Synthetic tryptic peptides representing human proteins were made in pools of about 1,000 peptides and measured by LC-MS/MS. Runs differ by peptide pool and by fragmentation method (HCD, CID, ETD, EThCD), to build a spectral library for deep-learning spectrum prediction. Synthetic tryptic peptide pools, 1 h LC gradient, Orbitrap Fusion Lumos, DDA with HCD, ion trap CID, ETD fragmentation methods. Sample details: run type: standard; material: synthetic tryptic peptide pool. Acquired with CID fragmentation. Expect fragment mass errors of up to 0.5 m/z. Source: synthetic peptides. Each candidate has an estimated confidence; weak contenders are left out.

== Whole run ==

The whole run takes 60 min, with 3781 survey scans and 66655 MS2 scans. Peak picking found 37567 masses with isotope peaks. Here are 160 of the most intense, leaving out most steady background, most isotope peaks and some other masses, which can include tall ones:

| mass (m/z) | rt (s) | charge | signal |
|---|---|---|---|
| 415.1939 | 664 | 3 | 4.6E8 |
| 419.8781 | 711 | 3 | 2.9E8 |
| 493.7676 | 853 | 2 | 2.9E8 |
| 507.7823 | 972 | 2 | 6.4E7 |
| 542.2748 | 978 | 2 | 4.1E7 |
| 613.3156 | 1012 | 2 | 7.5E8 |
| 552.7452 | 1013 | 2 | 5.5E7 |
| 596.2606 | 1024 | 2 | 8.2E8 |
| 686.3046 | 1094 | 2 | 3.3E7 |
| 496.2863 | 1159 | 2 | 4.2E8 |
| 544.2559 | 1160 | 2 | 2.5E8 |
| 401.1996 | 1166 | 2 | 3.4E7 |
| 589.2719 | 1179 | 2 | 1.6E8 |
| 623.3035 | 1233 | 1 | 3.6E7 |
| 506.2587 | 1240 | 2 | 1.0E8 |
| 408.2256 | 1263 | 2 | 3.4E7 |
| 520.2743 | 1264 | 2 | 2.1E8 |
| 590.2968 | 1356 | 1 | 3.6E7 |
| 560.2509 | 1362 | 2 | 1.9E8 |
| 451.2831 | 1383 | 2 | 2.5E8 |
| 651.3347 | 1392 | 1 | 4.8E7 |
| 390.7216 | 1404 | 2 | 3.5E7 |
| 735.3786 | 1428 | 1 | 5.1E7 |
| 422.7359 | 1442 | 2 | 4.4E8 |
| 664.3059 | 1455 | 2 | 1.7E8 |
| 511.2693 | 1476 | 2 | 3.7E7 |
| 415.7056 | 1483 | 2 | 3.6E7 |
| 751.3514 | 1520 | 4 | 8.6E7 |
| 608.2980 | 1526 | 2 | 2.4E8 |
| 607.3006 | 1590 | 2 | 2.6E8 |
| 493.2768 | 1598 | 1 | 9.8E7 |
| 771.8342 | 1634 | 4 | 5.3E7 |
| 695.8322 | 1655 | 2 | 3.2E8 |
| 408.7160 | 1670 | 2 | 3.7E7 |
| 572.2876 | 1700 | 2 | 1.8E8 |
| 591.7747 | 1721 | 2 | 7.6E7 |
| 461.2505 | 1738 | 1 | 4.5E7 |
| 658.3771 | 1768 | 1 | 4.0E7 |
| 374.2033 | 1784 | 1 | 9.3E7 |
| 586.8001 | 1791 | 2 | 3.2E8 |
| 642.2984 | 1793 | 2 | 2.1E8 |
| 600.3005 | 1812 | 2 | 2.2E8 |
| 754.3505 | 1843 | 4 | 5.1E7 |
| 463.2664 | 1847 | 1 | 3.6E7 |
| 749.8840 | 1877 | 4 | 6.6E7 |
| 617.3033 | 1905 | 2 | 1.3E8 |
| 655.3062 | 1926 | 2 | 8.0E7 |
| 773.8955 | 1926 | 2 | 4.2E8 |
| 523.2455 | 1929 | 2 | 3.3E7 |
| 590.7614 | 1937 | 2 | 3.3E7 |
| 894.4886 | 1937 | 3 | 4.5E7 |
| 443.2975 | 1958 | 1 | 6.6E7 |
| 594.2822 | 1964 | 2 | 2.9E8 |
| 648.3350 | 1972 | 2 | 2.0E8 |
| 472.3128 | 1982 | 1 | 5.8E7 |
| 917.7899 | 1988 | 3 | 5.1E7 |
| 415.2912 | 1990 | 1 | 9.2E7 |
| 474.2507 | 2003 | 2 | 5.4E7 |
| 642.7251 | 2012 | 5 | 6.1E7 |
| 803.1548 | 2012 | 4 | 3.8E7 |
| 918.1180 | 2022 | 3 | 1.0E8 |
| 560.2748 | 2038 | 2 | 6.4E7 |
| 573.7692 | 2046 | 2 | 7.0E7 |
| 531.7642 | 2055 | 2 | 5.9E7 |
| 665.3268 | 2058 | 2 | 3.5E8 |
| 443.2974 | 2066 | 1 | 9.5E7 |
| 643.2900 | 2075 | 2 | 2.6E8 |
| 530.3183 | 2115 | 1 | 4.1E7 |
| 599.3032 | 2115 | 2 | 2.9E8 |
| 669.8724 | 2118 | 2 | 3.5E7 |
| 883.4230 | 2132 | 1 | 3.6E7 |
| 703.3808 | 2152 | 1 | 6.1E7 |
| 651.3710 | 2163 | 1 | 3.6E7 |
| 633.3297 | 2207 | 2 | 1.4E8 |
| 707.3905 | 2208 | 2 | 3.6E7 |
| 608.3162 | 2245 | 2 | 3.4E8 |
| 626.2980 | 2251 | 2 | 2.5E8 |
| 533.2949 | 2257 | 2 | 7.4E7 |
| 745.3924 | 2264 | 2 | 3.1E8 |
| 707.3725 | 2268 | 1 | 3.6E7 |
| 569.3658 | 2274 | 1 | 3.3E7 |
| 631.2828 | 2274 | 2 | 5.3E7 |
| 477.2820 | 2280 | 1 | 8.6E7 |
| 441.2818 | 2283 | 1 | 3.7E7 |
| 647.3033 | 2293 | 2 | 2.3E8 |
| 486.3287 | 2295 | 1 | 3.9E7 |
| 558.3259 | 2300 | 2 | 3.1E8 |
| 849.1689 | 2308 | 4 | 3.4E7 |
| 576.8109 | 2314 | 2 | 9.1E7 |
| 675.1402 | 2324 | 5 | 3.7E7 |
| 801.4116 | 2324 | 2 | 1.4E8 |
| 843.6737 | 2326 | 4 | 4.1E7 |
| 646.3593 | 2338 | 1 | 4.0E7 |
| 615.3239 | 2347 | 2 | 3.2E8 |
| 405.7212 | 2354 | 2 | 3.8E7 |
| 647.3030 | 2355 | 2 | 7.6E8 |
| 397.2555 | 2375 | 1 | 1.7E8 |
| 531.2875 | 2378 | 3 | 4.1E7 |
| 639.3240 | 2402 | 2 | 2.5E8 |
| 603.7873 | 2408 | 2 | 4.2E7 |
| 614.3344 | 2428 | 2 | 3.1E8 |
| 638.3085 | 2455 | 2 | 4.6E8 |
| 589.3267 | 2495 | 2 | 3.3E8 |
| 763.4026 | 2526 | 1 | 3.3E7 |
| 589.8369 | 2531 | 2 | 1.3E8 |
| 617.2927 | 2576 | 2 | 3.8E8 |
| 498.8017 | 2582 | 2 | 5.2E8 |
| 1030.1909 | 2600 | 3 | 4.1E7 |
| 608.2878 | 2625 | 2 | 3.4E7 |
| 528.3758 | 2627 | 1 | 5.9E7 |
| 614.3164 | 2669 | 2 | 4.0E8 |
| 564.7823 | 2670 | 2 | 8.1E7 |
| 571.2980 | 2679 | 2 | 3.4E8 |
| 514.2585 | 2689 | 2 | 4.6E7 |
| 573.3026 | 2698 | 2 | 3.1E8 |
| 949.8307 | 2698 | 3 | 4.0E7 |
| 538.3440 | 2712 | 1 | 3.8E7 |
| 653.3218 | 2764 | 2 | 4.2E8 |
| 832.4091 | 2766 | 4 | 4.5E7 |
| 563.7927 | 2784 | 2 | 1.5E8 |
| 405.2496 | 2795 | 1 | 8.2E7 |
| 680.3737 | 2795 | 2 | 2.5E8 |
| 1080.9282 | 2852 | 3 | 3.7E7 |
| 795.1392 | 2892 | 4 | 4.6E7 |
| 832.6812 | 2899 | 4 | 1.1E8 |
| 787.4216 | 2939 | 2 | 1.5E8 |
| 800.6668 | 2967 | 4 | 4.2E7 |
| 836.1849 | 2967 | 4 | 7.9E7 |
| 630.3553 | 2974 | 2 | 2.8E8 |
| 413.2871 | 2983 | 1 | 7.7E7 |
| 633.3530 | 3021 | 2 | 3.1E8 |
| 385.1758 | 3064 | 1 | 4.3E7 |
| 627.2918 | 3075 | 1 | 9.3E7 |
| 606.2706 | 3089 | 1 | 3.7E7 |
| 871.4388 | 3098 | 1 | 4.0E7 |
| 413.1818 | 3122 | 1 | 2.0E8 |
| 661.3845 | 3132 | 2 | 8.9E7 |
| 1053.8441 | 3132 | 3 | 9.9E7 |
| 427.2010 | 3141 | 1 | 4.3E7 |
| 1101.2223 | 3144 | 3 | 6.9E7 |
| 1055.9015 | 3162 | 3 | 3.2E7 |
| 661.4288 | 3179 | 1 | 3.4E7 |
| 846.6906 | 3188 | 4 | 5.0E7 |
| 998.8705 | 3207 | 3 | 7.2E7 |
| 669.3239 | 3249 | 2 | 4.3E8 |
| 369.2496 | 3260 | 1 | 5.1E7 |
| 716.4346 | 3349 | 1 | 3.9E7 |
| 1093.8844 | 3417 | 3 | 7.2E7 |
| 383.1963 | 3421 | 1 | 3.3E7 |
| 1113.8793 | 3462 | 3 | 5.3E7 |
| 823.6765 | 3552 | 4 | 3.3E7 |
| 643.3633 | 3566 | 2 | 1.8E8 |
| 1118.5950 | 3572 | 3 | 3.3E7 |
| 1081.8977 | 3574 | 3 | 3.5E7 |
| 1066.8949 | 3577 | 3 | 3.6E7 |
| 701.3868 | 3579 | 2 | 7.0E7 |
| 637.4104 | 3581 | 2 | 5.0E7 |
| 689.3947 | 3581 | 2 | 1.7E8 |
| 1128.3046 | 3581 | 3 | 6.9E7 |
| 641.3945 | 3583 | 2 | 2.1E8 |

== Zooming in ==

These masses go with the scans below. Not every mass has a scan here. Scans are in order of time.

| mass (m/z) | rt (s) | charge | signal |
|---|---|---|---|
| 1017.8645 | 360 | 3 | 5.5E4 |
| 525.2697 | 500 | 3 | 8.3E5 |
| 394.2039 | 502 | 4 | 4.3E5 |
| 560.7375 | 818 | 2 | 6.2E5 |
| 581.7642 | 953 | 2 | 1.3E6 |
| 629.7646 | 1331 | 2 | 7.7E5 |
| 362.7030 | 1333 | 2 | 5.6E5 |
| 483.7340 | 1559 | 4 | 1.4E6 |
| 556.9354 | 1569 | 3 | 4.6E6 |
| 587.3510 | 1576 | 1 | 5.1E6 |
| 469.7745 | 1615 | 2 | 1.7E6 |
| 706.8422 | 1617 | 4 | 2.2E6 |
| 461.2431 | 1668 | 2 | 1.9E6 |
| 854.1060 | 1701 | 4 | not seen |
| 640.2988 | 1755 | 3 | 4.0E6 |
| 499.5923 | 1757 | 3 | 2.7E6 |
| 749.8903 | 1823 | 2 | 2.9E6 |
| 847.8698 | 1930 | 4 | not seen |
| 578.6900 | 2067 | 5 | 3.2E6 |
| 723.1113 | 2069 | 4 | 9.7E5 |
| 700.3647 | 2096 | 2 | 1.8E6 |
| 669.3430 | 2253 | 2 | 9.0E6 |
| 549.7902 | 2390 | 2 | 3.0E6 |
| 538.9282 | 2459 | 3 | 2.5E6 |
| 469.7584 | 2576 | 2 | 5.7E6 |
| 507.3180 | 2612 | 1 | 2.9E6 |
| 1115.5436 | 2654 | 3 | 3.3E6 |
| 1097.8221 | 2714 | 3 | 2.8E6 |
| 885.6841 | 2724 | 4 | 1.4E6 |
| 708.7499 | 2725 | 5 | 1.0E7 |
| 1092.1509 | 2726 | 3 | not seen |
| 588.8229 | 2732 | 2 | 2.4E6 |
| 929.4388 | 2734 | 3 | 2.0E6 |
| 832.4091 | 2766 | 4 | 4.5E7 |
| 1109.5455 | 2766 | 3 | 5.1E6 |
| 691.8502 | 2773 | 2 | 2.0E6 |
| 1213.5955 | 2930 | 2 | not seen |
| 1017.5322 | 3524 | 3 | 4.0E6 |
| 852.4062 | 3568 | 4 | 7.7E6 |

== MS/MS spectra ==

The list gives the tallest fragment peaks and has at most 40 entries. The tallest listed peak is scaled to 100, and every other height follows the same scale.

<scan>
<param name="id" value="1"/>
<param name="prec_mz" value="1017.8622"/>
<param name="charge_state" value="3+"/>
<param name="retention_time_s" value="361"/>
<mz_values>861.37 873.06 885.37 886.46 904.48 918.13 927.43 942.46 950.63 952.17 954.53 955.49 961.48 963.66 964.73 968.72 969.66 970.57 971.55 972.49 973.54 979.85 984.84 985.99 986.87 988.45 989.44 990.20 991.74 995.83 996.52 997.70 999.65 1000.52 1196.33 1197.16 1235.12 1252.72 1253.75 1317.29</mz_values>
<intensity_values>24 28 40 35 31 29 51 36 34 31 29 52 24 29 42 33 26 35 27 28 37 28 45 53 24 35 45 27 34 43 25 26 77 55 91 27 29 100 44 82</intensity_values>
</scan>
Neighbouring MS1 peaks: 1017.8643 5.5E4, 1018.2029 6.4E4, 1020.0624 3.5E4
Best match: SPSFQLESLYEAIQ(deam)LSLKNDQNSGLIR
P(correct): 20%
Competing matches: SPSFQLESLYEAIQLSLKN(deam)DQNSGLIR (15%); SPSFQLESLYEAIQLSLKNDQ(deam)NSGLIR (15%); SPSFQ(deam)LESLYEAIQLSLKNDQNSGLIR (10%)
The fragments leave the site open.
Fragments explained for the leading candidate: {"y(17)²⁺": 950.63, "y(23)²⁺": 1317.29, "b(9)": 989.44, "b(17)²⁺": 954.53, "b(9)-NH3": 972.49, "a(9)": 961.48}

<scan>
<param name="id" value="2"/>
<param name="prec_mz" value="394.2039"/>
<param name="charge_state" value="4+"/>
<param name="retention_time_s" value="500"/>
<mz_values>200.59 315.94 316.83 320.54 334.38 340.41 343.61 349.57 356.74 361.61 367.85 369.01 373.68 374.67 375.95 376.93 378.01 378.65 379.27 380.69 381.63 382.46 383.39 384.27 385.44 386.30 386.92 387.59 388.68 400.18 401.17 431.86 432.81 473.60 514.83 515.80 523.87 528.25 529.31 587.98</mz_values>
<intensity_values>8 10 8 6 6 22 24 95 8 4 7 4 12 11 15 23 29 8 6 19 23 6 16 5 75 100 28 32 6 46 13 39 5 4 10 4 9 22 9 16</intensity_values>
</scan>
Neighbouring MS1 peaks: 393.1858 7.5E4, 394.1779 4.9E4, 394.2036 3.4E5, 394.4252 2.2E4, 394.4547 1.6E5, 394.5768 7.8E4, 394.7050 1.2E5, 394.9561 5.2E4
Best match: HRSQPQQPSQPQR
P(correct): 99%
Peaks accounted for: {"y(3)": 400.18, "y(3)²⁺": 200.59, "y(4)": 528.25, "y(6)²⁺": 356.74, "b(6)²⁺": 367.85, "b(7)²⁺": 431.86, "b(9)²⁺": 523.87, "b(9)³⁺": 349.57, "b(10)²⁺": 587.98, "b(9)-H2O²⁺": 514.83, "y(3) 13C": 401.17, "y(4) 13C": 529.31}

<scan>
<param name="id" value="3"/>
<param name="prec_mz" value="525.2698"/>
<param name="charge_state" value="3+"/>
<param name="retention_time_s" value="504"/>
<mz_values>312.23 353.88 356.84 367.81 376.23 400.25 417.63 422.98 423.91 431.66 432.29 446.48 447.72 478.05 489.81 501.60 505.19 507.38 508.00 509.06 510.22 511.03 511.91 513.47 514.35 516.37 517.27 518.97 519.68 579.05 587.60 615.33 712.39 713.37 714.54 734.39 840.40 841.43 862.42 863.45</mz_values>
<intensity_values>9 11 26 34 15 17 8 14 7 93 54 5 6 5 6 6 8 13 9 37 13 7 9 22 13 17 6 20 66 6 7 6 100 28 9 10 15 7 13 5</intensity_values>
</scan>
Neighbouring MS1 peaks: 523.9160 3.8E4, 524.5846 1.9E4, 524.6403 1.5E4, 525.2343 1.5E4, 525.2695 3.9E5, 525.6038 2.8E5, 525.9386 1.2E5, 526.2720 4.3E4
The same neutral mass as scan 2, at another charge and at about the same time. Recurring here: that scan's b(6)²⁺, b(7)²⁺, y(3) and y(6)²⁺.
Best match: HRSQPQQPSQPQR
P(correct): 90%
Peaks accounted for: {"y(3)": 400.25, "y(5)": 615.33, "y(6)": 712.39, "y(6)²⁺": 356.84, "y(7)": 840.40, "b(6)": 734.39, "b(6)²⁺": 367.81, "b(7)": 862.42, "b(7)²⁺": 431.66, "y(6) 13C": 713.37, "y(7) 13C": 841.43, "b(7) 13C": 863.45}

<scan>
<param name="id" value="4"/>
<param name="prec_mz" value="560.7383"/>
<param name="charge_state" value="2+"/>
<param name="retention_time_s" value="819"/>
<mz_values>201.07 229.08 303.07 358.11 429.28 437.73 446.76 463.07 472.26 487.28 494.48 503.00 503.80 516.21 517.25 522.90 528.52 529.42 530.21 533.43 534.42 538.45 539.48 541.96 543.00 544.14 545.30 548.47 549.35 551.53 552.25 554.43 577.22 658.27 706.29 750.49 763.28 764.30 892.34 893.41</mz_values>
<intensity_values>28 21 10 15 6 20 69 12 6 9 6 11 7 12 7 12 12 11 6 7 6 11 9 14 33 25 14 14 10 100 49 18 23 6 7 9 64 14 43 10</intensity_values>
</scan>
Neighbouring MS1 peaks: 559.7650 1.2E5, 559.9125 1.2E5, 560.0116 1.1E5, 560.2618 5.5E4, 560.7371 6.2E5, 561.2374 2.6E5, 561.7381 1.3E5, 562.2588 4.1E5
Best match: DIEGENC(cam)GAR
P(correct): 99%
Peaks accounted for: {"y(3)": 303.07, "y(4)": 463.07, "y(5)": 577.22, "y(6)": 706.29, "y(7)": 763.28, "y(8)": 892.34, "y(8)²⁺": 446.76, "b(2)": 229.08, "b(3)": 358.11, "b(6)": 658.27, "a(2)": 201.07, "a(5)": 516.21, "p-H2O²⁺": 551.53, "y(7) 13C": 764.30, "y(8) 13C": 893.41}

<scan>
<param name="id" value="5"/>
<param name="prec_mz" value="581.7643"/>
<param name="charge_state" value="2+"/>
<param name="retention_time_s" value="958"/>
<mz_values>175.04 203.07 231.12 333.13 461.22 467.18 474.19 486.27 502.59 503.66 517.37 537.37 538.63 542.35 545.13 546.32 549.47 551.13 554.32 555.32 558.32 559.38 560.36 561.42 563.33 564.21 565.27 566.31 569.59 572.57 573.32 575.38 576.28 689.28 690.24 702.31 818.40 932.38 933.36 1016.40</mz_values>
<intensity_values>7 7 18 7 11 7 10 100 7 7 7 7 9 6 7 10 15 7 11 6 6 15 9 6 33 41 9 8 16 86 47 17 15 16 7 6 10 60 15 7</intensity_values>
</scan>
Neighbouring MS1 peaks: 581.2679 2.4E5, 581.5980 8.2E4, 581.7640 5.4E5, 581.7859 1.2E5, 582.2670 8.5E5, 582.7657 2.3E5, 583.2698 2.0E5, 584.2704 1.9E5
Best match: TENELDQADK
P(correct): 99%
Peaks accounted for: {"y(3)": 333.13, "y(4)": 461.22, "y(5)": 576.28, "y(6)": 689.28, "y(7)": 818.40, "y(8)": 932.38, "y(8)²⁺": 467.18, "b(2)": 231.12, "b(4)": 474.19, "b(6)": 702.31, "b(9)": 1016.40, "y(5)-H2O": 558.32, "a(2)": 203.07, "p-H2O²⁺": 572.57, "y(6) 13C": 690.24, "y(8) 13C": 933.36}

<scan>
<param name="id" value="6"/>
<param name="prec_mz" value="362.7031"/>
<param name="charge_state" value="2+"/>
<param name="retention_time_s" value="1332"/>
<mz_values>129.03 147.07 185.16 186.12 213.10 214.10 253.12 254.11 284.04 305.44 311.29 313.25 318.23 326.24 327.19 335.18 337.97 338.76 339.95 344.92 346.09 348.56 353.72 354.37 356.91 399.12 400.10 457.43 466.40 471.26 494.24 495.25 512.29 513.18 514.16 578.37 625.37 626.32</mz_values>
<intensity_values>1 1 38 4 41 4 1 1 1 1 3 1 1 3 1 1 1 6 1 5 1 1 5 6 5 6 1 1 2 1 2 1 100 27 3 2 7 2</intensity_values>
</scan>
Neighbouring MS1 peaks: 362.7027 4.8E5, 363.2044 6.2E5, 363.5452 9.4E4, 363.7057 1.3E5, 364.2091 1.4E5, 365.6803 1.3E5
Best match: VLLDHGA
P(correct): 99%
Peaks accounted for: {"y(4)": 399.12, "y(5)": 512.29, "y(6)": 625.37, "b(2)": 213.10, "b(3)": 326.24, "y(5)-H2O": 494.24, "a(2)": 185.16, "p-H2O²⁺": 353.72, "y(4) 13C": 400.10, "y(5) 13C": 513.18, "y(6) 13C": 626.32}

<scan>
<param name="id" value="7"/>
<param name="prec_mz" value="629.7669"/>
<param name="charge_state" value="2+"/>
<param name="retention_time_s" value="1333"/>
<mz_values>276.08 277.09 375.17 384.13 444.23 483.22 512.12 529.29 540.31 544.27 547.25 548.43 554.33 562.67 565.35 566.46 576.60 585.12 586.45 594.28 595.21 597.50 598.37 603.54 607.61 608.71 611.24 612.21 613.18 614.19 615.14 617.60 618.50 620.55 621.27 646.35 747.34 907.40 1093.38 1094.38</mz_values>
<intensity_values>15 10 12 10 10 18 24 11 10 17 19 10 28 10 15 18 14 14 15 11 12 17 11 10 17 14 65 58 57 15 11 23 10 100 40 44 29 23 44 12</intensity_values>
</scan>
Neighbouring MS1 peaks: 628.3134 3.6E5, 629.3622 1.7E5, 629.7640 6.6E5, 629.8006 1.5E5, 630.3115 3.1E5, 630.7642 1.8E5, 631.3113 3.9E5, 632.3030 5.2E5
Best match: RFGADVTC(cam)GEM(ox)
P(correct): 90%
Peaks accounted for: {"y(4)": 512.12, "y(5)": 613.18, "b(5)": 547.25, "b(6)": 646.35, "b(7)": 747.34, "b(8)": 907.40, "b(10)": 1093.38, "y(5)-H2O": 595.21, "b(5)-H2O": 529.29, "a(2)": 276.08, "p-H2O²⁺": 620.55, "y(5) 13C": 614.19, "b(10) 13C": 1094.38}

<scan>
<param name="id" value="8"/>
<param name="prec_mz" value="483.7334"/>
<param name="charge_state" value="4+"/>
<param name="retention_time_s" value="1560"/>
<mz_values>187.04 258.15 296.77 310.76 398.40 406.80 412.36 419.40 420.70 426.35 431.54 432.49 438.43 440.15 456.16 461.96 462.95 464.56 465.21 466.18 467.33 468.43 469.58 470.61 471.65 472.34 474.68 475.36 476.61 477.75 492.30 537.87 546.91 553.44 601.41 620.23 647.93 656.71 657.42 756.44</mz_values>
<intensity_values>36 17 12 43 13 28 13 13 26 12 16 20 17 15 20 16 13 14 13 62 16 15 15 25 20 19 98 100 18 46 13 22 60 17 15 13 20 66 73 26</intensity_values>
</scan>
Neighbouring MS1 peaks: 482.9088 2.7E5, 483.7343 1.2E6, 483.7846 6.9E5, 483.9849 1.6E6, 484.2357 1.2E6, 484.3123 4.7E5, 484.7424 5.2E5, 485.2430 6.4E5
Best match: PHGSLQGYQTYGHFPSR
P(correct): 85%
Peaks accounted for: {"y(9)²⁺": 546.91, "y(10)³⁺": 419.40, "y(11)²⁺": 656.71, "y(11)³⁺": 438.43, "b(5)": 492.30, "b(6)": 620.23, "b(6)²⁺": 310.76, "b(8)²⁺": 420.70}

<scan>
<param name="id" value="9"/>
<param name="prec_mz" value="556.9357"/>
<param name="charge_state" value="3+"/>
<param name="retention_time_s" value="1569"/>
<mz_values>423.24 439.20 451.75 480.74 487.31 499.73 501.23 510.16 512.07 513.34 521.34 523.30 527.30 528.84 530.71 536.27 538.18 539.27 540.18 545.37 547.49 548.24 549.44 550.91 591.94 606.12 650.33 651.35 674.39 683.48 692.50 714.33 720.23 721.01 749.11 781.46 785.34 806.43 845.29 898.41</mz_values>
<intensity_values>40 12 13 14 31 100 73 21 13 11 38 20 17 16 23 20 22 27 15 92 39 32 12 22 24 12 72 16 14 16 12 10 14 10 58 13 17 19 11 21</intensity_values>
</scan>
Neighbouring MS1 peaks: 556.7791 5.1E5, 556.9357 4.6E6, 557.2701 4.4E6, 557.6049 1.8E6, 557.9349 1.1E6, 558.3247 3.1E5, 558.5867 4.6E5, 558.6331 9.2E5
Best match: GDGPC(cam)HPAAGVNIHPVA
P(correct): 99%
Peaks accounted for: {"y(4)": 423.24, "y(5)": 536.27, "y(6)": 650.33, "y(8)": 806.43, "y(9)²⁺": 439.20, "y(11)²⁺": 523.30, "y(12)²⁺": 591.94, "y(15)²⁺": 749.11, "y(15)³⁺": 499.73, "b(11)²⁺": 510.16, "b(14)²⁺": 692.50, "b(9)-H2O": 845.29, "b(10)-H2O²⁺": 451.75, "b(11)-H2O²⁺": 501.23, "b(14)-H2O²⁺": 683.48, "b(16)-H2O²⁺": 781.46, "p-H2O³⁺": 550.91, "y(6) 13C": 651.35}

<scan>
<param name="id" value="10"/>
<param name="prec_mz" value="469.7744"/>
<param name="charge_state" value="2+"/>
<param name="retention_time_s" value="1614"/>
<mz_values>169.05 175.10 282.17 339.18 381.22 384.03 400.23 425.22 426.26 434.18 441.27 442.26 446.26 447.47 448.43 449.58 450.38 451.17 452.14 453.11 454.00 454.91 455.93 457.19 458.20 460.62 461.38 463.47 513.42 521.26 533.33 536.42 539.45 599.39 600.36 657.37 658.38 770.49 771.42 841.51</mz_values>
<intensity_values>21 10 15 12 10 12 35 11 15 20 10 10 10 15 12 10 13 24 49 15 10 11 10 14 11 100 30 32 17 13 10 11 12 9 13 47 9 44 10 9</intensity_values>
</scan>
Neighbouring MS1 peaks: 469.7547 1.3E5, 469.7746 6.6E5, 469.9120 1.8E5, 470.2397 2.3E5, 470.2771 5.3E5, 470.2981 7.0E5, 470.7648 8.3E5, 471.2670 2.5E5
Best match: PALGSLPAGR
P(correct): 90%
Peaks accounted for: {"y(1)": 175.10, "y(4)": 400.23, "y(5)": 513.42, "y(6)": 600.36, "y(7)": 657.37, "y(8)": 770.49, "y(9)": 841.51, "b(2)": 169.05, "b(3)": 282.17, "b(4)": 339.18, "b(5)": 426.26, "b(6)": 539.45, "b(6)-H2O": 521.26, "p-H2O²⁺": 460.62, "y(7) 13C": 658.38, "y(8) 13C": 771.42}

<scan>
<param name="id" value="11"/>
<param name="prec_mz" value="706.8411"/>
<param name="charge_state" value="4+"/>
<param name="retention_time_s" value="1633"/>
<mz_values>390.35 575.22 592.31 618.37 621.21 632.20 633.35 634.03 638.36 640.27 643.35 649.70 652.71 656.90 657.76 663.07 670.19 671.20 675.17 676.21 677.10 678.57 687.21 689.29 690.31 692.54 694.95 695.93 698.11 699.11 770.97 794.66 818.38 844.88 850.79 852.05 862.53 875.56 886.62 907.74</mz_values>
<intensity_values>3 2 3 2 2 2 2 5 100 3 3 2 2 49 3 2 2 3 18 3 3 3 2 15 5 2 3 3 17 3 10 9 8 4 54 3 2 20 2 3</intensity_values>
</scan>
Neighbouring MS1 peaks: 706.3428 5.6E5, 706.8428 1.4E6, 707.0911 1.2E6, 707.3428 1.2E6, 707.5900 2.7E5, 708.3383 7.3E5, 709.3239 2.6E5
Best match: SAGSPALSESSSSQALSPAPSNGESFRSK at M+1
P(correct): 35%
Peaks accounted for: {"y(3)": 390.35, "b(8)": 671.20}

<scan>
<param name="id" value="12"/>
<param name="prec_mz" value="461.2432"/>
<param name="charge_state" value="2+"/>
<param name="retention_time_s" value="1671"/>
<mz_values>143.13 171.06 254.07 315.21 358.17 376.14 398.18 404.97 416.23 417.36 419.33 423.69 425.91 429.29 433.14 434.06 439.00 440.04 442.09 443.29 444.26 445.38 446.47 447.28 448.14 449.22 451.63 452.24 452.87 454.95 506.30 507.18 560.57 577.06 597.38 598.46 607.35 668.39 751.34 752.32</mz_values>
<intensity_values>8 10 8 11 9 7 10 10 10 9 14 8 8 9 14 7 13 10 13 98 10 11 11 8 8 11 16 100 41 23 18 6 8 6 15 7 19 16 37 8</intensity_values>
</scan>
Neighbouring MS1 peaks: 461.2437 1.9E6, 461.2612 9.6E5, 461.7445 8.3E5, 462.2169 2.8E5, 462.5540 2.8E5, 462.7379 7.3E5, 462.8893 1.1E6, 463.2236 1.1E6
Best match: GLGSTSPFR
P(correct): 99%
Peaks accounted for: {"y(3)": 419.33, "y(4)": 506.30, "y(5)": 607.35, "y(7)": 751.34, "y(7)²⁺": 376.14, "b(2)": 171.06, "b(4)": 315.21, "b(5)": 416.23, "y(8)-H2O²⁺": 423.69, "b(5)-H2O": 398.18, "a(2)": 143.13, "p-H2O²⁺": 452.24, "y(4) 13C": 507.18, "y(7) 13C": 752.32}

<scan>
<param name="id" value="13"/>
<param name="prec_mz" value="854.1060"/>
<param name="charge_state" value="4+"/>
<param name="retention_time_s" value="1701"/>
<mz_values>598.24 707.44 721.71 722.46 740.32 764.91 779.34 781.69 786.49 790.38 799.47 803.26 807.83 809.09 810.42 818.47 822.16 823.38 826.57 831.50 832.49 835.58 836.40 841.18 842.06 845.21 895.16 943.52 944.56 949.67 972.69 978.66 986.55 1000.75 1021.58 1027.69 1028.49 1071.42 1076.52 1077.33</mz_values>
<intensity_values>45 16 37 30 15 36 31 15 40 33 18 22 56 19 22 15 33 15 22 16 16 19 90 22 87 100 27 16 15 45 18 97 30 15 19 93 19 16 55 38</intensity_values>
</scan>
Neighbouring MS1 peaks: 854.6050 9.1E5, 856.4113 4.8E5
Best match: GEFFSYSDHSQQDSVQEGEKPYQC(cam)SEC(cam)GK
P(correct): 90%
Peaks accounted for: {"y(6)": 740.32, "y(13)²⁺": 786.49, "y(16)²⁺": 943.52, "y(23)³⁺": 895.16, "y(24)³⁺": 949.67, "y(25)³⁺": 978.66, "y(26)³⁺": 1027.69, "y(27)³⁺": 1076.52, "b(7)": 818.47, "b(12)²⁺": 707.44, "b(13)²⁺": 764.91, "b(17)²⁺": 986.55, "b(14)-H2O²⁺": 799.47}

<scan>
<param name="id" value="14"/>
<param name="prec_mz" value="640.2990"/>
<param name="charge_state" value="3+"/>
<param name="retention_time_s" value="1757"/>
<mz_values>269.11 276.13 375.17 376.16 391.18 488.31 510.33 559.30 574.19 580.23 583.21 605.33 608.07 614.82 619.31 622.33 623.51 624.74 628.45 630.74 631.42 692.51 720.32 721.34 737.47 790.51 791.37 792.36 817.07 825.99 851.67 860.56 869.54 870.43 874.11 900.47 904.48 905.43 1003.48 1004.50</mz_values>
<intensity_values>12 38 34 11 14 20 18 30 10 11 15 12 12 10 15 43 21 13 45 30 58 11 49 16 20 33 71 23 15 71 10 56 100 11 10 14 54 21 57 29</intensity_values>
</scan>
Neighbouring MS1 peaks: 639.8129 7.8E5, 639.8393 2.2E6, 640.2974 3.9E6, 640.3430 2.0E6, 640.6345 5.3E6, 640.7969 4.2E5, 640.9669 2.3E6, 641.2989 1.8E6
Compared with scan 9, this peptide measures about 250.09 Da heavier. Shared peaks include that scan's b(11)²⁺ and b(14)²⁺. Moved by the same mass, divided by the ion's charge: scan 9's y(6) to 900.47 (y(8) here), y(15)²⁺ to 874.11 (y(17)²⁺ here), y(15)³⁺ to 583.21 (y(17)³⁺ here).
Best match: GDGPC(cam)HPAAGVNIHPVASY
P(correct): 99%
Peaks accounted for: {"y(2)": 269.11, "y(8)": 900.47, "y(17)²⁺": 874.11, "y(17)³⁺": 583.21, "b(11)²⁺": 510.33, "b(14)²⁺": 692.51, "b(16)²⁺": 790.51, "b(17)²⁺": 825.99, "b(18)²⁺": 869.54, "b(18)³⁺": 580.23, "b(13)-H2O²⁺": 614.82, "b(17)-H2O²⁺": 817.07, "b(18)-H2O²⁺": 860.56}

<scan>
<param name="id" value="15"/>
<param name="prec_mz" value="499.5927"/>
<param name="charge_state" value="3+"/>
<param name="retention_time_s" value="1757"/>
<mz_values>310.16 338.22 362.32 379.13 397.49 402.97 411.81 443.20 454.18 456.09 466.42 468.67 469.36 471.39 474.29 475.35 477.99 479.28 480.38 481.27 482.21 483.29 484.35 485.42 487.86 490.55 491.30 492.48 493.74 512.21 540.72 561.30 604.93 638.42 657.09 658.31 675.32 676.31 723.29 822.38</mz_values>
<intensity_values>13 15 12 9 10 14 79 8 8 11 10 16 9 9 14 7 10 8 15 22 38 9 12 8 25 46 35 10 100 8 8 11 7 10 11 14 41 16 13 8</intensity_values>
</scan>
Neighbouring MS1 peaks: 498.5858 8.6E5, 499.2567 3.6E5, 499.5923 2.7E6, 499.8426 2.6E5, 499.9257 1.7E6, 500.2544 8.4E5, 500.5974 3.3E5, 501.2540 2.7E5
Best match: LHWSQAVNSGELR
P(correct): 99%
Peaks accounted for: {"y(4)": 474.29, "y(5)": 561.30, "y(6)": 675.32, "y(6)²⁺": 338.22, "b(6)": 723.29, "b(6)²⁺": 362.32, "b(7)": 822.38, "b(7)²⁺": 411.81, "b(8)²⁺": 468.67, "b(9)²⁺": 512.21, "b(10)²⁺": 540.72, "p-H2O³⁺": 493.74, "y(6) 13C": 676.31}

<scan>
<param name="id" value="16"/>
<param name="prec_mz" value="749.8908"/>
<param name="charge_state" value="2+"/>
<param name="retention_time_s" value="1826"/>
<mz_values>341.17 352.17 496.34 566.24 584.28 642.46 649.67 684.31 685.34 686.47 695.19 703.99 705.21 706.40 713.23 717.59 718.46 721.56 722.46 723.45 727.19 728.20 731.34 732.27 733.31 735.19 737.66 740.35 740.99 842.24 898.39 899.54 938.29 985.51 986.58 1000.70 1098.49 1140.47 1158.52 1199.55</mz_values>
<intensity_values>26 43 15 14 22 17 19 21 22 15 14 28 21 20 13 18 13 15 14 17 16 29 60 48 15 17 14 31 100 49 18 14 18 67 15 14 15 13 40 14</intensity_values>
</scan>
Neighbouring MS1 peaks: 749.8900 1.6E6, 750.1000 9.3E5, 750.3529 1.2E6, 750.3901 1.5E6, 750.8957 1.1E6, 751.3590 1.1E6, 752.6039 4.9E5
Best match: VTVTLSDVNDNPPK
P(correct): 99%
Peaks accounted for: {"y(3)": 341.17, "y(6)": 684.31, "y(8)": 898.39, "y(9)": 985.51, "y(10)": 1098.49, "y(11)": 1199.55, "b(11)": 1158.52, "b(5)-H2O": 496.34, "b(11)-H2O": 1140.47, "p-H2O²⁺": 740.99, "y(9) 13C": 986.58}

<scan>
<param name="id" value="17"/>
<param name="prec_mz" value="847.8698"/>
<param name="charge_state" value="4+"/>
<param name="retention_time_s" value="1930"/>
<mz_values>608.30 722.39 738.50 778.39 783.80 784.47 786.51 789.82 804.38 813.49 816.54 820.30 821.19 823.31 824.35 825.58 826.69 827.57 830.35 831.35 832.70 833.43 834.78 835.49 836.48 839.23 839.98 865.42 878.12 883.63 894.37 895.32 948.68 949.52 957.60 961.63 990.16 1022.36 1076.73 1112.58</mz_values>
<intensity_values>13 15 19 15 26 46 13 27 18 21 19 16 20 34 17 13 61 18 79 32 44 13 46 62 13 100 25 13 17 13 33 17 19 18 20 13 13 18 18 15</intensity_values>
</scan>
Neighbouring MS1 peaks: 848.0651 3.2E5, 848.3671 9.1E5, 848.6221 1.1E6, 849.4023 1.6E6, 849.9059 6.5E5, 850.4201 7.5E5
Best match: QYLPSGMEHSMHMISPSPNNQQATNTC(cam)DGR
P(correct): 90%
Peaks accounted for: {"y(5)": 608.30, "y(6)": 722.39, "y(7)": 823.31, "y(8)": 894.37, "y(9)": 1022.36, "y(13)²⁺": 738.50, "y(15)²⁺": 830.35, "b(17)²⁺": 957.60, "b(22)³⁺": 832.70, "y(7) 13C": 824.35, "y(8) 13C": 895.32}

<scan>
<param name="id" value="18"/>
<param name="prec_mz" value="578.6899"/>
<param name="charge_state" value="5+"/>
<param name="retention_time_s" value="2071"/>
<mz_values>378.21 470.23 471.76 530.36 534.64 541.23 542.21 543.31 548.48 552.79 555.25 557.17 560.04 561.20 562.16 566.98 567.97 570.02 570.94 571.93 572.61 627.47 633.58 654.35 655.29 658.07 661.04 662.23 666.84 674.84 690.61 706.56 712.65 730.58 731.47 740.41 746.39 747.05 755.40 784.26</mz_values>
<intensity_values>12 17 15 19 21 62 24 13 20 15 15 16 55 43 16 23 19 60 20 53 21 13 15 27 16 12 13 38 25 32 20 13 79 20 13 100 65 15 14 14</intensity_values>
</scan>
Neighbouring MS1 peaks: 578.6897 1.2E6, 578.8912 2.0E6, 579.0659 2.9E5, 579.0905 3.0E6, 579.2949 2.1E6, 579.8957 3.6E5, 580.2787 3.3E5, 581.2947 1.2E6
Best match: LLDHGAGINTHSNEFKESALTLAC(cam)YK
P(correct): 90%
Peaks accounted for: {"y(3)": 470.23, "y(4)": 541.23, "y(5)": 654.35, "y(6)": 755.40, "b(14)²⁺": 730.58, "b(19)³⁺": 674.84, "b(20)³⁺": 712.65, "b(21)³⁺": 746.39, "y(4) 13C": 542.21}

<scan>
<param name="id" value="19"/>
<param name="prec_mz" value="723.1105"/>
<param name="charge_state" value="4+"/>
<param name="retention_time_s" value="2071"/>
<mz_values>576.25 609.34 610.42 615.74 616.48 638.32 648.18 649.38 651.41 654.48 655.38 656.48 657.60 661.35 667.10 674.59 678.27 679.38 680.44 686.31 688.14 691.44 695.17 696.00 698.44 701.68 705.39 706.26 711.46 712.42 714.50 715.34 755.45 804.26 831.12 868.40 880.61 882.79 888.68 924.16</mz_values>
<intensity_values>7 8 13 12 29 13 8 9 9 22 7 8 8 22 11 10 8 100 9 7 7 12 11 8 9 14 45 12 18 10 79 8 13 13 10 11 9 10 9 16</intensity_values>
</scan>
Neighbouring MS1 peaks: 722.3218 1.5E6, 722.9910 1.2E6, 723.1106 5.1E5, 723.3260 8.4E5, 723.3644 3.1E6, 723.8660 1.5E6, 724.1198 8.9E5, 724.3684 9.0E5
Best match: LLDHGAGINTHSNEFKESALTLAC(cam)YK
P(correct): 90%
Peaks accounted for: {"y(5)": 654.48, "y(6)": 755.45, "y(18)³⁺": 705.39, "b(15)²⁺": 804.26, "y(7) or b(16)²⁺": 868.40, "y(5) 13C": 655.38}

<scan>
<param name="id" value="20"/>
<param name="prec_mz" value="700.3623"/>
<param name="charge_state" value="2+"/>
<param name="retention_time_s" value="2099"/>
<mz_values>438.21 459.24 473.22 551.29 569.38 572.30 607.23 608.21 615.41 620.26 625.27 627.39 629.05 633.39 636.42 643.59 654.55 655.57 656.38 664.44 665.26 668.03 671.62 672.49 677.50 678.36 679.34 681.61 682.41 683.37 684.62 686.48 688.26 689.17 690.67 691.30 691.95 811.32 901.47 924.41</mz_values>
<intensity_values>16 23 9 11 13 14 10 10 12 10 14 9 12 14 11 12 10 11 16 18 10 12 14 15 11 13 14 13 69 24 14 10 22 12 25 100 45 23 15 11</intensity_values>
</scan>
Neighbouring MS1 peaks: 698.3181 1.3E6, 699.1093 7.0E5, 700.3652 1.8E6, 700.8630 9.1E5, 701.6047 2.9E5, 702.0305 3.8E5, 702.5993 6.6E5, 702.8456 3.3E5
Best match: QQEIDDVIGQVR
P(correct): 90%
Peaks accounted for: {"y(4)": 459.24, "y(5)": 572.30, "y(8)": 901.47, "y(11)²⁺": 636.42, "b(7)-NH3": 811.32, "b(8)-NH3": 924.41, "p-H2O²⁺": 691.30}

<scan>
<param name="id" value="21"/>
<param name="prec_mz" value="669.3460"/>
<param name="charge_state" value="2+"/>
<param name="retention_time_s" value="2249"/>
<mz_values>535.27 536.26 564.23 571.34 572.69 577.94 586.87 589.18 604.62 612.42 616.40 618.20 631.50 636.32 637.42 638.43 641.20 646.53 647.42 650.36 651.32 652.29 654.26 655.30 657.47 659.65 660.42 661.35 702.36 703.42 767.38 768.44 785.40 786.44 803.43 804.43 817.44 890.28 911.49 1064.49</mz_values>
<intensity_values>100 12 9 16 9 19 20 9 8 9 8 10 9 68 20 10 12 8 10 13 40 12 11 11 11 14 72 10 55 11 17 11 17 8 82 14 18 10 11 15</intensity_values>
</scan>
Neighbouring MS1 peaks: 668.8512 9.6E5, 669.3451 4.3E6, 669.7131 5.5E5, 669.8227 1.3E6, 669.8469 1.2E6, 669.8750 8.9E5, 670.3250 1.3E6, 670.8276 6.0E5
Best match: LKESLMTPGSGAF
P(correct): 90%
Peaks accounted for: {"y(6)": 535.27, "y(7)": 636.32, "y(8)": 767.38, "b(5)": 571.34, "b(6)": 702.36, "b(7)": 803.43, "b(7)-H2O": 785.40, "p-H2O²⁺": 660.42, "y(6) 13C": 536.26, "y(7) 13C": 637.42, "b(6) 13C": 703.42, "y(8) 13C": 768.44, "b(7) 13C": 804.43}

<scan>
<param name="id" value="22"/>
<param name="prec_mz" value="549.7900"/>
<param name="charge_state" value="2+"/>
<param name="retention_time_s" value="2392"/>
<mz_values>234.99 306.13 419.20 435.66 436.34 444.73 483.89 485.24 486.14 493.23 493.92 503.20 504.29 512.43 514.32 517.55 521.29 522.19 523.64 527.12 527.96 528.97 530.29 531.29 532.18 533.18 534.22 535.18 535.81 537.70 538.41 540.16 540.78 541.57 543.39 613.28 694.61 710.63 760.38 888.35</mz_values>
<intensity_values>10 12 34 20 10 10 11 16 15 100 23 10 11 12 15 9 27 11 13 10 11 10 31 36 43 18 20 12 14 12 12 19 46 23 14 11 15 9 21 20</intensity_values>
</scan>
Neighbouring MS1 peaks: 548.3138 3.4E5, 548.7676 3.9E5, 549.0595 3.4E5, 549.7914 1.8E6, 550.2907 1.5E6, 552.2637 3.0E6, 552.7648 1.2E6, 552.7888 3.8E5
Best match: LPQFQYFR
P(correct): 99%
Peaks accounted for: {"y(3)": 485.24, "y(4)": 613.28, "y(5)": 760.38, "y(6)": 888.35, "y(6)²⁺": 444.73, "y(7)²⁺": 493.23, "p-H2O²⁺": 540.78}

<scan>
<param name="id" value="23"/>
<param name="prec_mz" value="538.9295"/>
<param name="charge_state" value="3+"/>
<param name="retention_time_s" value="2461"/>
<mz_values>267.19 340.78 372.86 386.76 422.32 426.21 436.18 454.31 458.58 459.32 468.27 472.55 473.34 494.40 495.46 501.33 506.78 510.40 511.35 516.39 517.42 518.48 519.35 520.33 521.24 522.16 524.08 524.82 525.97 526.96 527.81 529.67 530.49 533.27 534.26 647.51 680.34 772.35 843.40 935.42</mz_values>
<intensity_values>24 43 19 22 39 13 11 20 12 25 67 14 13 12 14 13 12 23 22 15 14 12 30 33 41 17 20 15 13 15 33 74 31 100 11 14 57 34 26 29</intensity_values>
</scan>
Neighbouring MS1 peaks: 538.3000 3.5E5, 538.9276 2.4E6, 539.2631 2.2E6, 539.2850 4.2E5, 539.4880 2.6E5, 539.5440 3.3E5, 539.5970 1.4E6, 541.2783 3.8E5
Best match: IHTGDTFYFPNFR
P(correct): 99%
Peaks accounted for: {"y(3)": 436.18, "y(4)": 533.27, "y(4)²⁺": 267.19, "y(5)": 680.34, "y(5)²⁺": 340.78, "y(6)": 843.40, "y(6)²⁺": 422.32, "y(12)³⁺": 501.33, "b(7)": 772.35, "b(7)²⁺": 386.76, "b(8)": 935.42, "b(8)²⁺": 468.27, "b(11)²⁺": 647.51, "b(8)-H2O²⁺": 459.32, "y(4) 13C": 534.26}

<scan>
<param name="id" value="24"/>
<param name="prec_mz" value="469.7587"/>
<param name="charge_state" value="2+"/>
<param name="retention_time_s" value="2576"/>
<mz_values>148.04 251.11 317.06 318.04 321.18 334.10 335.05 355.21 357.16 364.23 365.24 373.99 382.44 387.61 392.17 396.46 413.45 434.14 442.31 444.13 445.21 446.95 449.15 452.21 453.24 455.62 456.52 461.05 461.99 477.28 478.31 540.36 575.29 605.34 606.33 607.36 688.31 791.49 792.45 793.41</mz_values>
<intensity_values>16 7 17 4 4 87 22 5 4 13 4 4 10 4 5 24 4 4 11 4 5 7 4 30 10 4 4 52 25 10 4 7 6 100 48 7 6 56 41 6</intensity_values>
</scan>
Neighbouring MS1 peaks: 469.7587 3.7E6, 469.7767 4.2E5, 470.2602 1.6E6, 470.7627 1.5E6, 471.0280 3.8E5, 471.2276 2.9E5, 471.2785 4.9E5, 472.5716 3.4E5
Best match: LHLLQWE
P(correct): 99%
Peaks accounted for: {"y(1)": 148.04, "y(2)": 334.10, "y(4)": 575.29, "y(5)": 688.31, "b(2)": 251.11, "b(3)": 364.23, "b(4)": 477.28, "b(5)": 605.34, "b(6)": 791.49, "b(6)²⁺": 396.46, "y(2)-NH3": 317.06, "y(3)-H2O": 444.13, "y(3)-NH3": 445.21, "p-H2O²⁺": 461.05, "b(3) 13C": 365.24, "b(4) 13C": 478.31, "b(5) 13C": 606.33}

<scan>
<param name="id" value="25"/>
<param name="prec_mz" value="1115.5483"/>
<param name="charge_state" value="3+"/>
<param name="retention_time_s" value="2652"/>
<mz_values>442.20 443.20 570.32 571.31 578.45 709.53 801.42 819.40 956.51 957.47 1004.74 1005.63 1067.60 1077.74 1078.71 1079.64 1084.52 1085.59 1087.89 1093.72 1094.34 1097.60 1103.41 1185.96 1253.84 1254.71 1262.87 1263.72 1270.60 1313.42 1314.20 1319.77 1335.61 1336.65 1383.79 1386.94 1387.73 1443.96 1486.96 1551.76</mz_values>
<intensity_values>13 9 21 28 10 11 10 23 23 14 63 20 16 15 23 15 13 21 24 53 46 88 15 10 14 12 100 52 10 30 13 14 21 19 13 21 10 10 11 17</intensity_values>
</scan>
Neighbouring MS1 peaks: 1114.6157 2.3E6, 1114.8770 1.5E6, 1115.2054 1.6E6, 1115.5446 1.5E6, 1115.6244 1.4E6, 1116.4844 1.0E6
Best match: LKESLM(ox)TPGSGAFPYQ(deam)SDFWQHLQSSGLSK at M+1
P(correct): 40%
Competing matches: LKESLM(ox)TPGSGAFPYQSDFWQHLQSSGLSK at M+2 (30%); LKESLM(ox)TPGSGAFPYQSDFWQ(deam)HLQSSGLSK at M+1 (10%); LKESLM(ox)TPGSGAFPYQSDFWQHLQ(deam)SSGLSK at M+1 (10%)
A deamidated peptide is hard to tell from a heavier isotope of the unmodified one.
Fragments explained for the leading candidate: {"y(9)": 956.51, "y(10)": 1084.52, "y(11)": 1270.60, "y(12)²⁺": 709.53, "y(17)²⁺": 1004.74, "y(18)²⁺": 1078.71, "y(24)²⁺": 1313.42, "y(25)²⁺": 1386.94, "y(26)²⁺": 1443.96, "y(28)²⁺": 1551.76, "y(29)³⁺": 1077.74, "b(5)": 571.31, "b(13)": 1335.61, "b(23)²⁺": 1319.77, "b(24)²⁺": 1383.79, "y(10)-NH3": 1067.60, "b(7)-H2O or y(8)-H2O": 801.42, "y(8) or b(7)": 819.40, "y(23)²⁺ or b(22)²⁺": 1262.87, "y(9) 13C": 957.47, "b(13) 13C": 1336.65}

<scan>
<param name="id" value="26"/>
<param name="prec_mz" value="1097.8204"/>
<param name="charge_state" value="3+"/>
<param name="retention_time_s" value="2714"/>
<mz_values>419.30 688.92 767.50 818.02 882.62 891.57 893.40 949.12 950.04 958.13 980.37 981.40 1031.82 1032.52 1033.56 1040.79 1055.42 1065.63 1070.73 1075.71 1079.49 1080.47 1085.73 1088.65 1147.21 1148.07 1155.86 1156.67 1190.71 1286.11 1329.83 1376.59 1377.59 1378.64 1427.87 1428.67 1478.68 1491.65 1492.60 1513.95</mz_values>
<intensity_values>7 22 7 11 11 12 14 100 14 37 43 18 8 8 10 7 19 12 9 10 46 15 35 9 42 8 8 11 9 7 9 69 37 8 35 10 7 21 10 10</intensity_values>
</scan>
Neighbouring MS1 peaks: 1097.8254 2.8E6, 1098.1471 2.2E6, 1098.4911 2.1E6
Best match: QHTAPVSPHSTFFDTFDPSLVSTEDEEDR
P(correct): 90%
Peaks accounted for: {"y(3)": 419.30, "y(7)": 893.40, "y(8)": 980.37, "y(9)": 1079.49, "y(12)": 1376.59, "y(12)²⁺": 688.92, "y(13)": 1491.65, "y(22)²⁺": 1286.11, "y(23)²⁺": 1329.83, "y(25)²⁺": 1427.87, "y(27)²⁺": 1513.95, "y(28)³⁺": 1055.42, "b(21)²⁺": 1156.67, "b(17)²⁺ or b(26)³⁺": 958.13, "y(8) 13C": 981.40, "y(9) 13C": 1080.47, "y(12) 13C": 1377.59, "y(13) 13C": 1492.60}

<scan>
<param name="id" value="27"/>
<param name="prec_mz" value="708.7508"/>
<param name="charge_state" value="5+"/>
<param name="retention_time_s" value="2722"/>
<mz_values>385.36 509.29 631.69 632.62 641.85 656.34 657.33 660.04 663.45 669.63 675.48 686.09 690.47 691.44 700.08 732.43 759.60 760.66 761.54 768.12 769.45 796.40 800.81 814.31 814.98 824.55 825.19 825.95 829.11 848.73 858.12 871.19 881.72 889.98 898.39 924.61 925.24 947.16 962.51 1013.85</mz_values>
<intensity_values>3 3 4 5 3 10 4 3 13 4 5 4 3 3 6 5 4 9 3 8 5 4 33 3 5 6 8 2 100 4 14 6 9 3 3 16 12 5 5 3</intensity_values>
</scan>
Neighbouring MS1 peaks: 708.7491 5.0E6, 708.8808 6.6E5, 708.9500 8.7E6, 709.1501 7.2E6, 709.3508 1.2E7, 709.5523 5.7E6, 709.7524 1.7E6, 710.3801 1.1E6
Best match: DILC(cam)LVEHNGIHPEQHIYIC(cam)EAELFQHPK
P(correct): 90%
Peaks accounted for: {"y(4)": 509.29, "y(5)": 656.34, "y(6)": 769.45, "y(7)": 898.39, "b(16)²⁺": 947.16, "b(21)³⁺": 858.12, "b(22)³⁺": 881.72, "b(23)³⁺": 924.61, "b(17)-H2O³⁺": 663.45, "y(5) 13C": 657.33}

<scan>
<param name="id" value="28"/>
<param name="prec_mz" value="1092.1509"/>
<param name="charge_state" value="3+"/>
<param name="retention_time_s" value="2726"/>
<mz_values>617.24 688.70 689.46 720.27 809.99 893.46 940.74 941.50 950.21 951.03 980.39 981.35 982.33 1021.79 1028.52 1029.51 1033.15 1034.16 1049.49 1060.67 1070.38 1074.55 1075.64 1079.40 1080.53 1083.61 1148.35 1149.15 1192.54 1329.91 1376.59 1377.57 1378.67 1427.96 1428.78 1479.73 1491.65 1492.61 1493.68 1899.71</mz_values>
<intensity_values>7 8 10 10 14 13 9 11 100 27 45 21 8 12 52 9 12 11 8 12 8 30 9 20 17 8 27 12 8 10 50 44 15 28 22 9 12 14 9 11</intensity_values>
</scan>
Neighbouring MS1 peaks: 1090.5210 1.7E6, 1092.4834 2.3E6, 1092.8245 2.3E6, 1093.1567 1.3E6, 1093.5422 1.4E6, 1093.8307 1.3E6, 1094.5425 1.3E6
Compared with scan 26, this peptide measures about 17.01 Da lighter. Recurring here: that scan's y(7), y(8), y(9), y(12), y(13), y(23)²⁺ and y(25)²⁺. Shifted by that mass, divided by the ion's charge: that scan's b(21)²⁺ to 1148.35.
Best match: (pyro)-QHTAPVSPHSTFFDTFDPSLVSTEDEEDR
P(correct): 90%
Peaks accounted for: {"y(7)": 893.46, "y(8)": 980.39, "y(9)": 1079.40, "y(10)": 1192.54, "y(12)": 1376.59, "y(13)": 1491.65, "y(23)²⁺": 1329.91, "y(25)²⁺": 1427.96, "b(6)": 617.24, "b(17)²⁺": 950.21, "b(21)²⁺": 1148.35, "b(15)-H2O²⁺": 809.99, "b(19)-H2O²⁺": 1033.15, "y(8) 13C": 981.35, "y(9) 13C": 1080.53, "y(12) 13C": 1377.57}

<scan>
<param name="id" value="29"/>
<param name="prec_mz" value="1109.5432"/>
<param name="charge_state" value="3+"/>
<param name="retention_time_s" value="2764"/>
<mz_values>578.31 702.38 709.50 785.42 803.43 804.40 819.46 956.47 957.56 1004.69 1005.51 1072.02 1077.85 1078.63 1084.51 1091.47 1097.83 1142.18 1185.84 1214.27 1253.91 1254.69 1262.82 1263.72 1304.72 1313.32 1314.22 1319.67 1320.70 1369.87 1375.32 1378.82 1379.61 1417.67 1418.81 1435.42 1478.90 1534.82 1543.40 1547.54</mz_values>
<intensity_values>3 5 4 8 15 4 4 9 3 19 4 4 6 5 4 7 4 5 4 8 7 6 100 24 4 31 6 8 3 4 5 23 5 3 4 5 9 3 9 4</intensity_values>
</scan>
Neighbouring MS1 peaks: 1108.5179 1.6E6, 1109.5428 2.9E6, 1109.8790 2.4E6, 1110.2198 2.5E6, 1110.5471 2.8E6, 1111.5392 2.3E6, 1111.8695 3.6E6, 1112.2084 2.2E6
Best match: LKESLMTPGSGAFPYQSDFWQHLQSSGLSK
P(correct): 99%
Peaks accounted for: {"y(6)": 578.31, "y(8)": 819.46, "y(9)": 956.47, "y(12)": 1417.67, "y(17)²⁺": 1004.69, "y(20)²⁺": 1142.18, "y(22)²⁺": 1214.27, "y(23)²⁺": 1262.82, "y(24)²⁺": 1313.32, "y(25)²⁺": 1378.82, "y(26)²⁺": 1435.42, "y(27)²⁺": 1478.90, "y(28)²⁺": 1543.40, "y(29)³⁺": 1072.02, "b(6)": 702.38, "b(7)": 803.43, "b(13)": 1319.67, "b(24)²⁺": 1375.32, "b(25)²⁺": 1418.81, "b(28)²⁺": 1547.54, "b(7)-H2O": 785.42, "b(7) 13C": 804.40, "b(13) 13C": 1320.70}

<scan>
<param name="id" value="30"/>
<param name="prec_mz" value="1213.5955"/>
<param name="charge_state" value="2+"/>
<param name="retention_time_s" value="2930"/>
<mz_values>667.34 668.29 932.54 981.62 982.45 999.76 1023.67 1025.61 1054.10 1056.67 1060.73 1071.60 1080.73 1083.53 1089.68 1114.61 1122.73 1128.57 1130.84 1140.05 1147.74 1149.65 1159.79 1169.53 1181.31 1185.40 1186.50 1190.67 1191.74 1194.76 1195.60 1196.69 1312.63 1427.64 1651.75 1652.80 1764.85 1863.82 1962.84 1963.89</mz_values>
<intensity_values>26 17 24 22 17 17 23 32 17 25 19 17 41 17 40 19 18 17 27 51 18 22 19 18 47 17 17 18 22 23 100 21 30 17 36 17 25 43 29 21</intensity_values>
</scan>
Best match: SSNPYLLSHPSEPLELVVSGATE
P(correct): 90%
Peaks accounted for: {"y(11)": 1114.61, "y(14)": 1427.64, "y(16)": 1651.75, "b(12)": 1312.63, "b(17)": 1863.82, "b(17)²⁺": 932.54, "b(18)": 1962.84, "b(19)²⁺": 1025.61, "b(20)²⁺": 1054.10, "b(21)²⁺": 1089.68, "b(22)²⁺": 1140.05, "y(20)-H2O²⁺": 1060.73, "y(17) or b(16)": 1764.85, "y(16) 13C": 1652.80, "b(18) 13C": 1963.89}

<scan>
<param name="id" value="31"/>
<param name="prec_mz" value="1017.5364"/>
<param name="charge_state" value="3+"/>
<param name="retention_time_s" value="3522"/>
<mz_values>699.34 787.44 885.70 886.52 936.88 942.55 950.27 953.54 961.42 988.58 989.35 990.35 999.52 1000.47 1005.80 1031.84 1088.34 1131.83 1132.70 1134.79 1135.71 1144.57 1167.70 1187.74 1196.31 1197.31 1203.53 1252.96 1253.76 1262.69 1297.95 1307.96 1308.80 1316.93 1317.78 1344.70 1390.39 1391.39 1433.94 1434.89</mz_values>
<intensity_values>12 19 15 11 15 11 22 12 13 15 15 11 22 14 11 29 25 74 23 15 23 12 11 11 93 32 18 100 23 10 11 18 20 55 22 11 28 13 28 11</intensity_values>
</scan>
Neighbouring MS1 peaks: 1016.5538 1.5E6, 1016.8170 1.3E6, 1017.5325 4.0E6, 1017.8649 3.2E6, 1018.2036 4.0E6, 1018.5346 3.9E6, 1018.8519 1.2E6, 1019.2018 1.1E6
Best match: SPSFQLESLYEAIQLSLKNDQNSGLIR
P(correct): 99%
Peaks accounted for: {"y(7)": 787.44, "y(10)": 1144.57, "y(12)": 1344.70, "y(16)²⁺": 885.70, "y(17)²⁺": 950.27, "y(18)²⁺": 1031.84, "y(19)²⁺": 1088.34, "y(20)²⁺": 1131.83, "y(21)²⁺": 1196.31, "y(22)²⁺": 1252.96, "y(23)²⁺": 1316.93, "y(24)²⁺": 1390.39, "y(25)²⁺": 1433.94, "b(9)": 989.35, "y(9)-NH3": 999.52, "b(9) 13C": 990.35, "y(9)-NH3 13C": 1000.47}

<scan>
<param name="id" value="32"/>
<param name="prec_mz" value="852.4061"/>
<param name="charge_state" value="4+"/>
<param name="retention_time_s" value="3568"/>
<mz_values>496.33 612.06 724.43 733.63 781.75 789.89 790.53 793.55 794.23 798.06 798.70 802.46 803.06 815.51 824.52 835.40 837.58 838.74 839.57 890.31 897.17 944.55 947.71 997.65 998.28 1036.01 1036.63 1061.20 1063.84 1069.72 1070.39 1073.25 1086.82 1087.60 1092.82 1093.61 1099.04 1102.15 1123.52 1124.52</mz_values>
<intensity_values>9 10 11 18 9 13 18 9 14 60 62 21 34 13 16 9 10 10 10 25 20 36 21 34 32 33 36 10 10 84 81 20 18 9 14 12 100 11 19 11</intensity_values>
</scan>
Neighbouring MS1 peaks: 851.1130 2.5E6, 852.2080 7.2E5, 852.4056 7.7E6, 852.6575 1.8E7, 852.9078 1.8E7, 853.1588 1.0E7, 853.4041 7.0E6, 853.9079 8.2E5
Best match: ISTDC(cam)YDM(ox)FHNLTTIINEVGNDLDIAHLR
P(correct): 99%
Peaks accounted for: {"y(4)": 496.33, "y(6)": 724.43, "y(7)": 837.58, "y(10)": 1123.52, "y(11)²⁺": 612.06, "y(13)²⁺": 733.63, "y(14)²⁺": 789.89, "y(16)²⁺": 897.17, "y(17)²⁺": 947.71, "y(19)²⁺": 1061.20, "y(24)³⁺": 944.55, "y(25)³⁺": 997.65, "y(26)³⁺": 1036.01, "y(27)³⁺": 1069.72, "y(10) 13C": 1124.52}

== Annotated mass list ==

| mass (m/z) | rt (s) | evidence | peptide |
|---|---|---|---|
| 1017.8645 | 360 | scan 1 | SPSFQLESLYEAIQ(deam)LSLKNDQNSGLIR (only a guess) |
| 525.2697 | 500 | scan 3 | HRSQPQQPSQPQR |
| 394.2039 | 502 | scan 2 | HRSQPQQPSQPQR |
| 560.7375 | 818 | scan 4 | DIEGENC(cam)GAR |
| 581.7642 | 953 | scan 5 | TENELDQADK |
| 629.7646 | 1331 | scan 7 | RFGADVTC(cam)GEM(ox) |
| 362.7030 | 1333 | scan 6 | VLLDHGA |
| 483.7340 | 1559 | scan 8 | PHGSLQGYQTYGHFPSR |
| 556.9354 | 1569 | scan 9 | GDGPC(cam)HPAAGVNIHPVA |
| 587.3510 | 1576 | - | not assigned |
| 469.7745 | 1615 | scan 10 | PALGSLPAGR |
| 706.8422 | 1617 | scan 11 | SAGSPALSESSSSQALSPAPSNGESFRSK at M+1 (only a guess) |
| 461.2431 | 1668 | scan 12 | GLGSTSPFR |
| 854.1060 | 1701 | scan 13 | GEFFSYSDHSQQDSVQEGEKPYQC(cam)SEC(cam)GK |
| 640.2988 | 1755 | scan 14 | GDGPC(cam)HPAAGVNIHPVASY |
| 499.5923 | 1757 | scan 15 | LHWSQAVNSGELR |
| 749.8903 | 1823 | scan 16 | VTVTLSDVNDNPPK |
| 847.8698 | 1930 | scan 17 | QYLPSGMEHSMHMISPSPNNQQATNTC(cam)DGR |
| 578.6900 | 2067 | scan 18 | LLDHGAGINTHSNEFKESALTLAC(cam)YK |
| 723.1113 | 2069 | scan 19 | LLDHGAGINTHSNEFKESALTLAC(cam)YK |
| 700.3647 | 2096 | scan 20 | QQEIDDVIGQVR |
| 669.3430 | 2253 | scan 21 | LKESLMTPGSGAF |
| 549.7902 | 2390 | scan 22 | LPQFQYFR |
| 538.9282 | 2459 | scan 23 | IHTGDTFYFPNFR |
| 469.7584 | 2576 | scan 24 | LHLLQWE |
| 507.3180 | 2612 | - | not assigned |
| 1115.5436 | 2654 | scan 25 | LKESLM(ox)TPGSGAFPYQ(deam)SDFWQHLQSSGLSK at M+1 (uncertain) |
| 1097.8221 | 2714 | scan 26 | QHTAPVSPHSTFFDTFDPSLVSTEDEEDR |
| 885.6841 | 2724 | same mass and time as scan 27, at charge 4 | DILC(cam)LVEHNGIHPEQHIYIC(cam)EAELFQHPK |
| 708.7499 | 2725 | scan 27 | DILC(cam)LVEHNGIHPEQHIYIC(cam)EAELFQHPK |
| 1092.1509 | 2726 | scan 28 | (pyro)-QHTAPVSPHSTFFDTFDPSLVSTEDEEDR |
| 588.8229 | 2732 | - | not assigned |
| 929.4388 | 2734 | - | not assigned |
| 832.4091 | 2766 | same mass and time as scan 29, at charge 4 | LKESLMTPGSGAFPYQSDFWQHLQSSGLSK |
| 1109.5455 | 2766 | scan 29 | LKESLMTPGSGAFPYQSDFWQHLQSSGLSK |
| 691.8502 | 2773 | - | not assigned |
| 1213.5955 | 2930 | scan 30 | SSNPYLLSHPSEPLELVVSGATE |
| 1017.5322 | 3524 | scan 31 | SPSFQLESLYEAIQLSLKNDQNSGLIR |
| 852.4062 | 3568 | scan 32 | ISTDC(cam)YDM(ox)FHNLTTIINEVGNDLDIAHLR |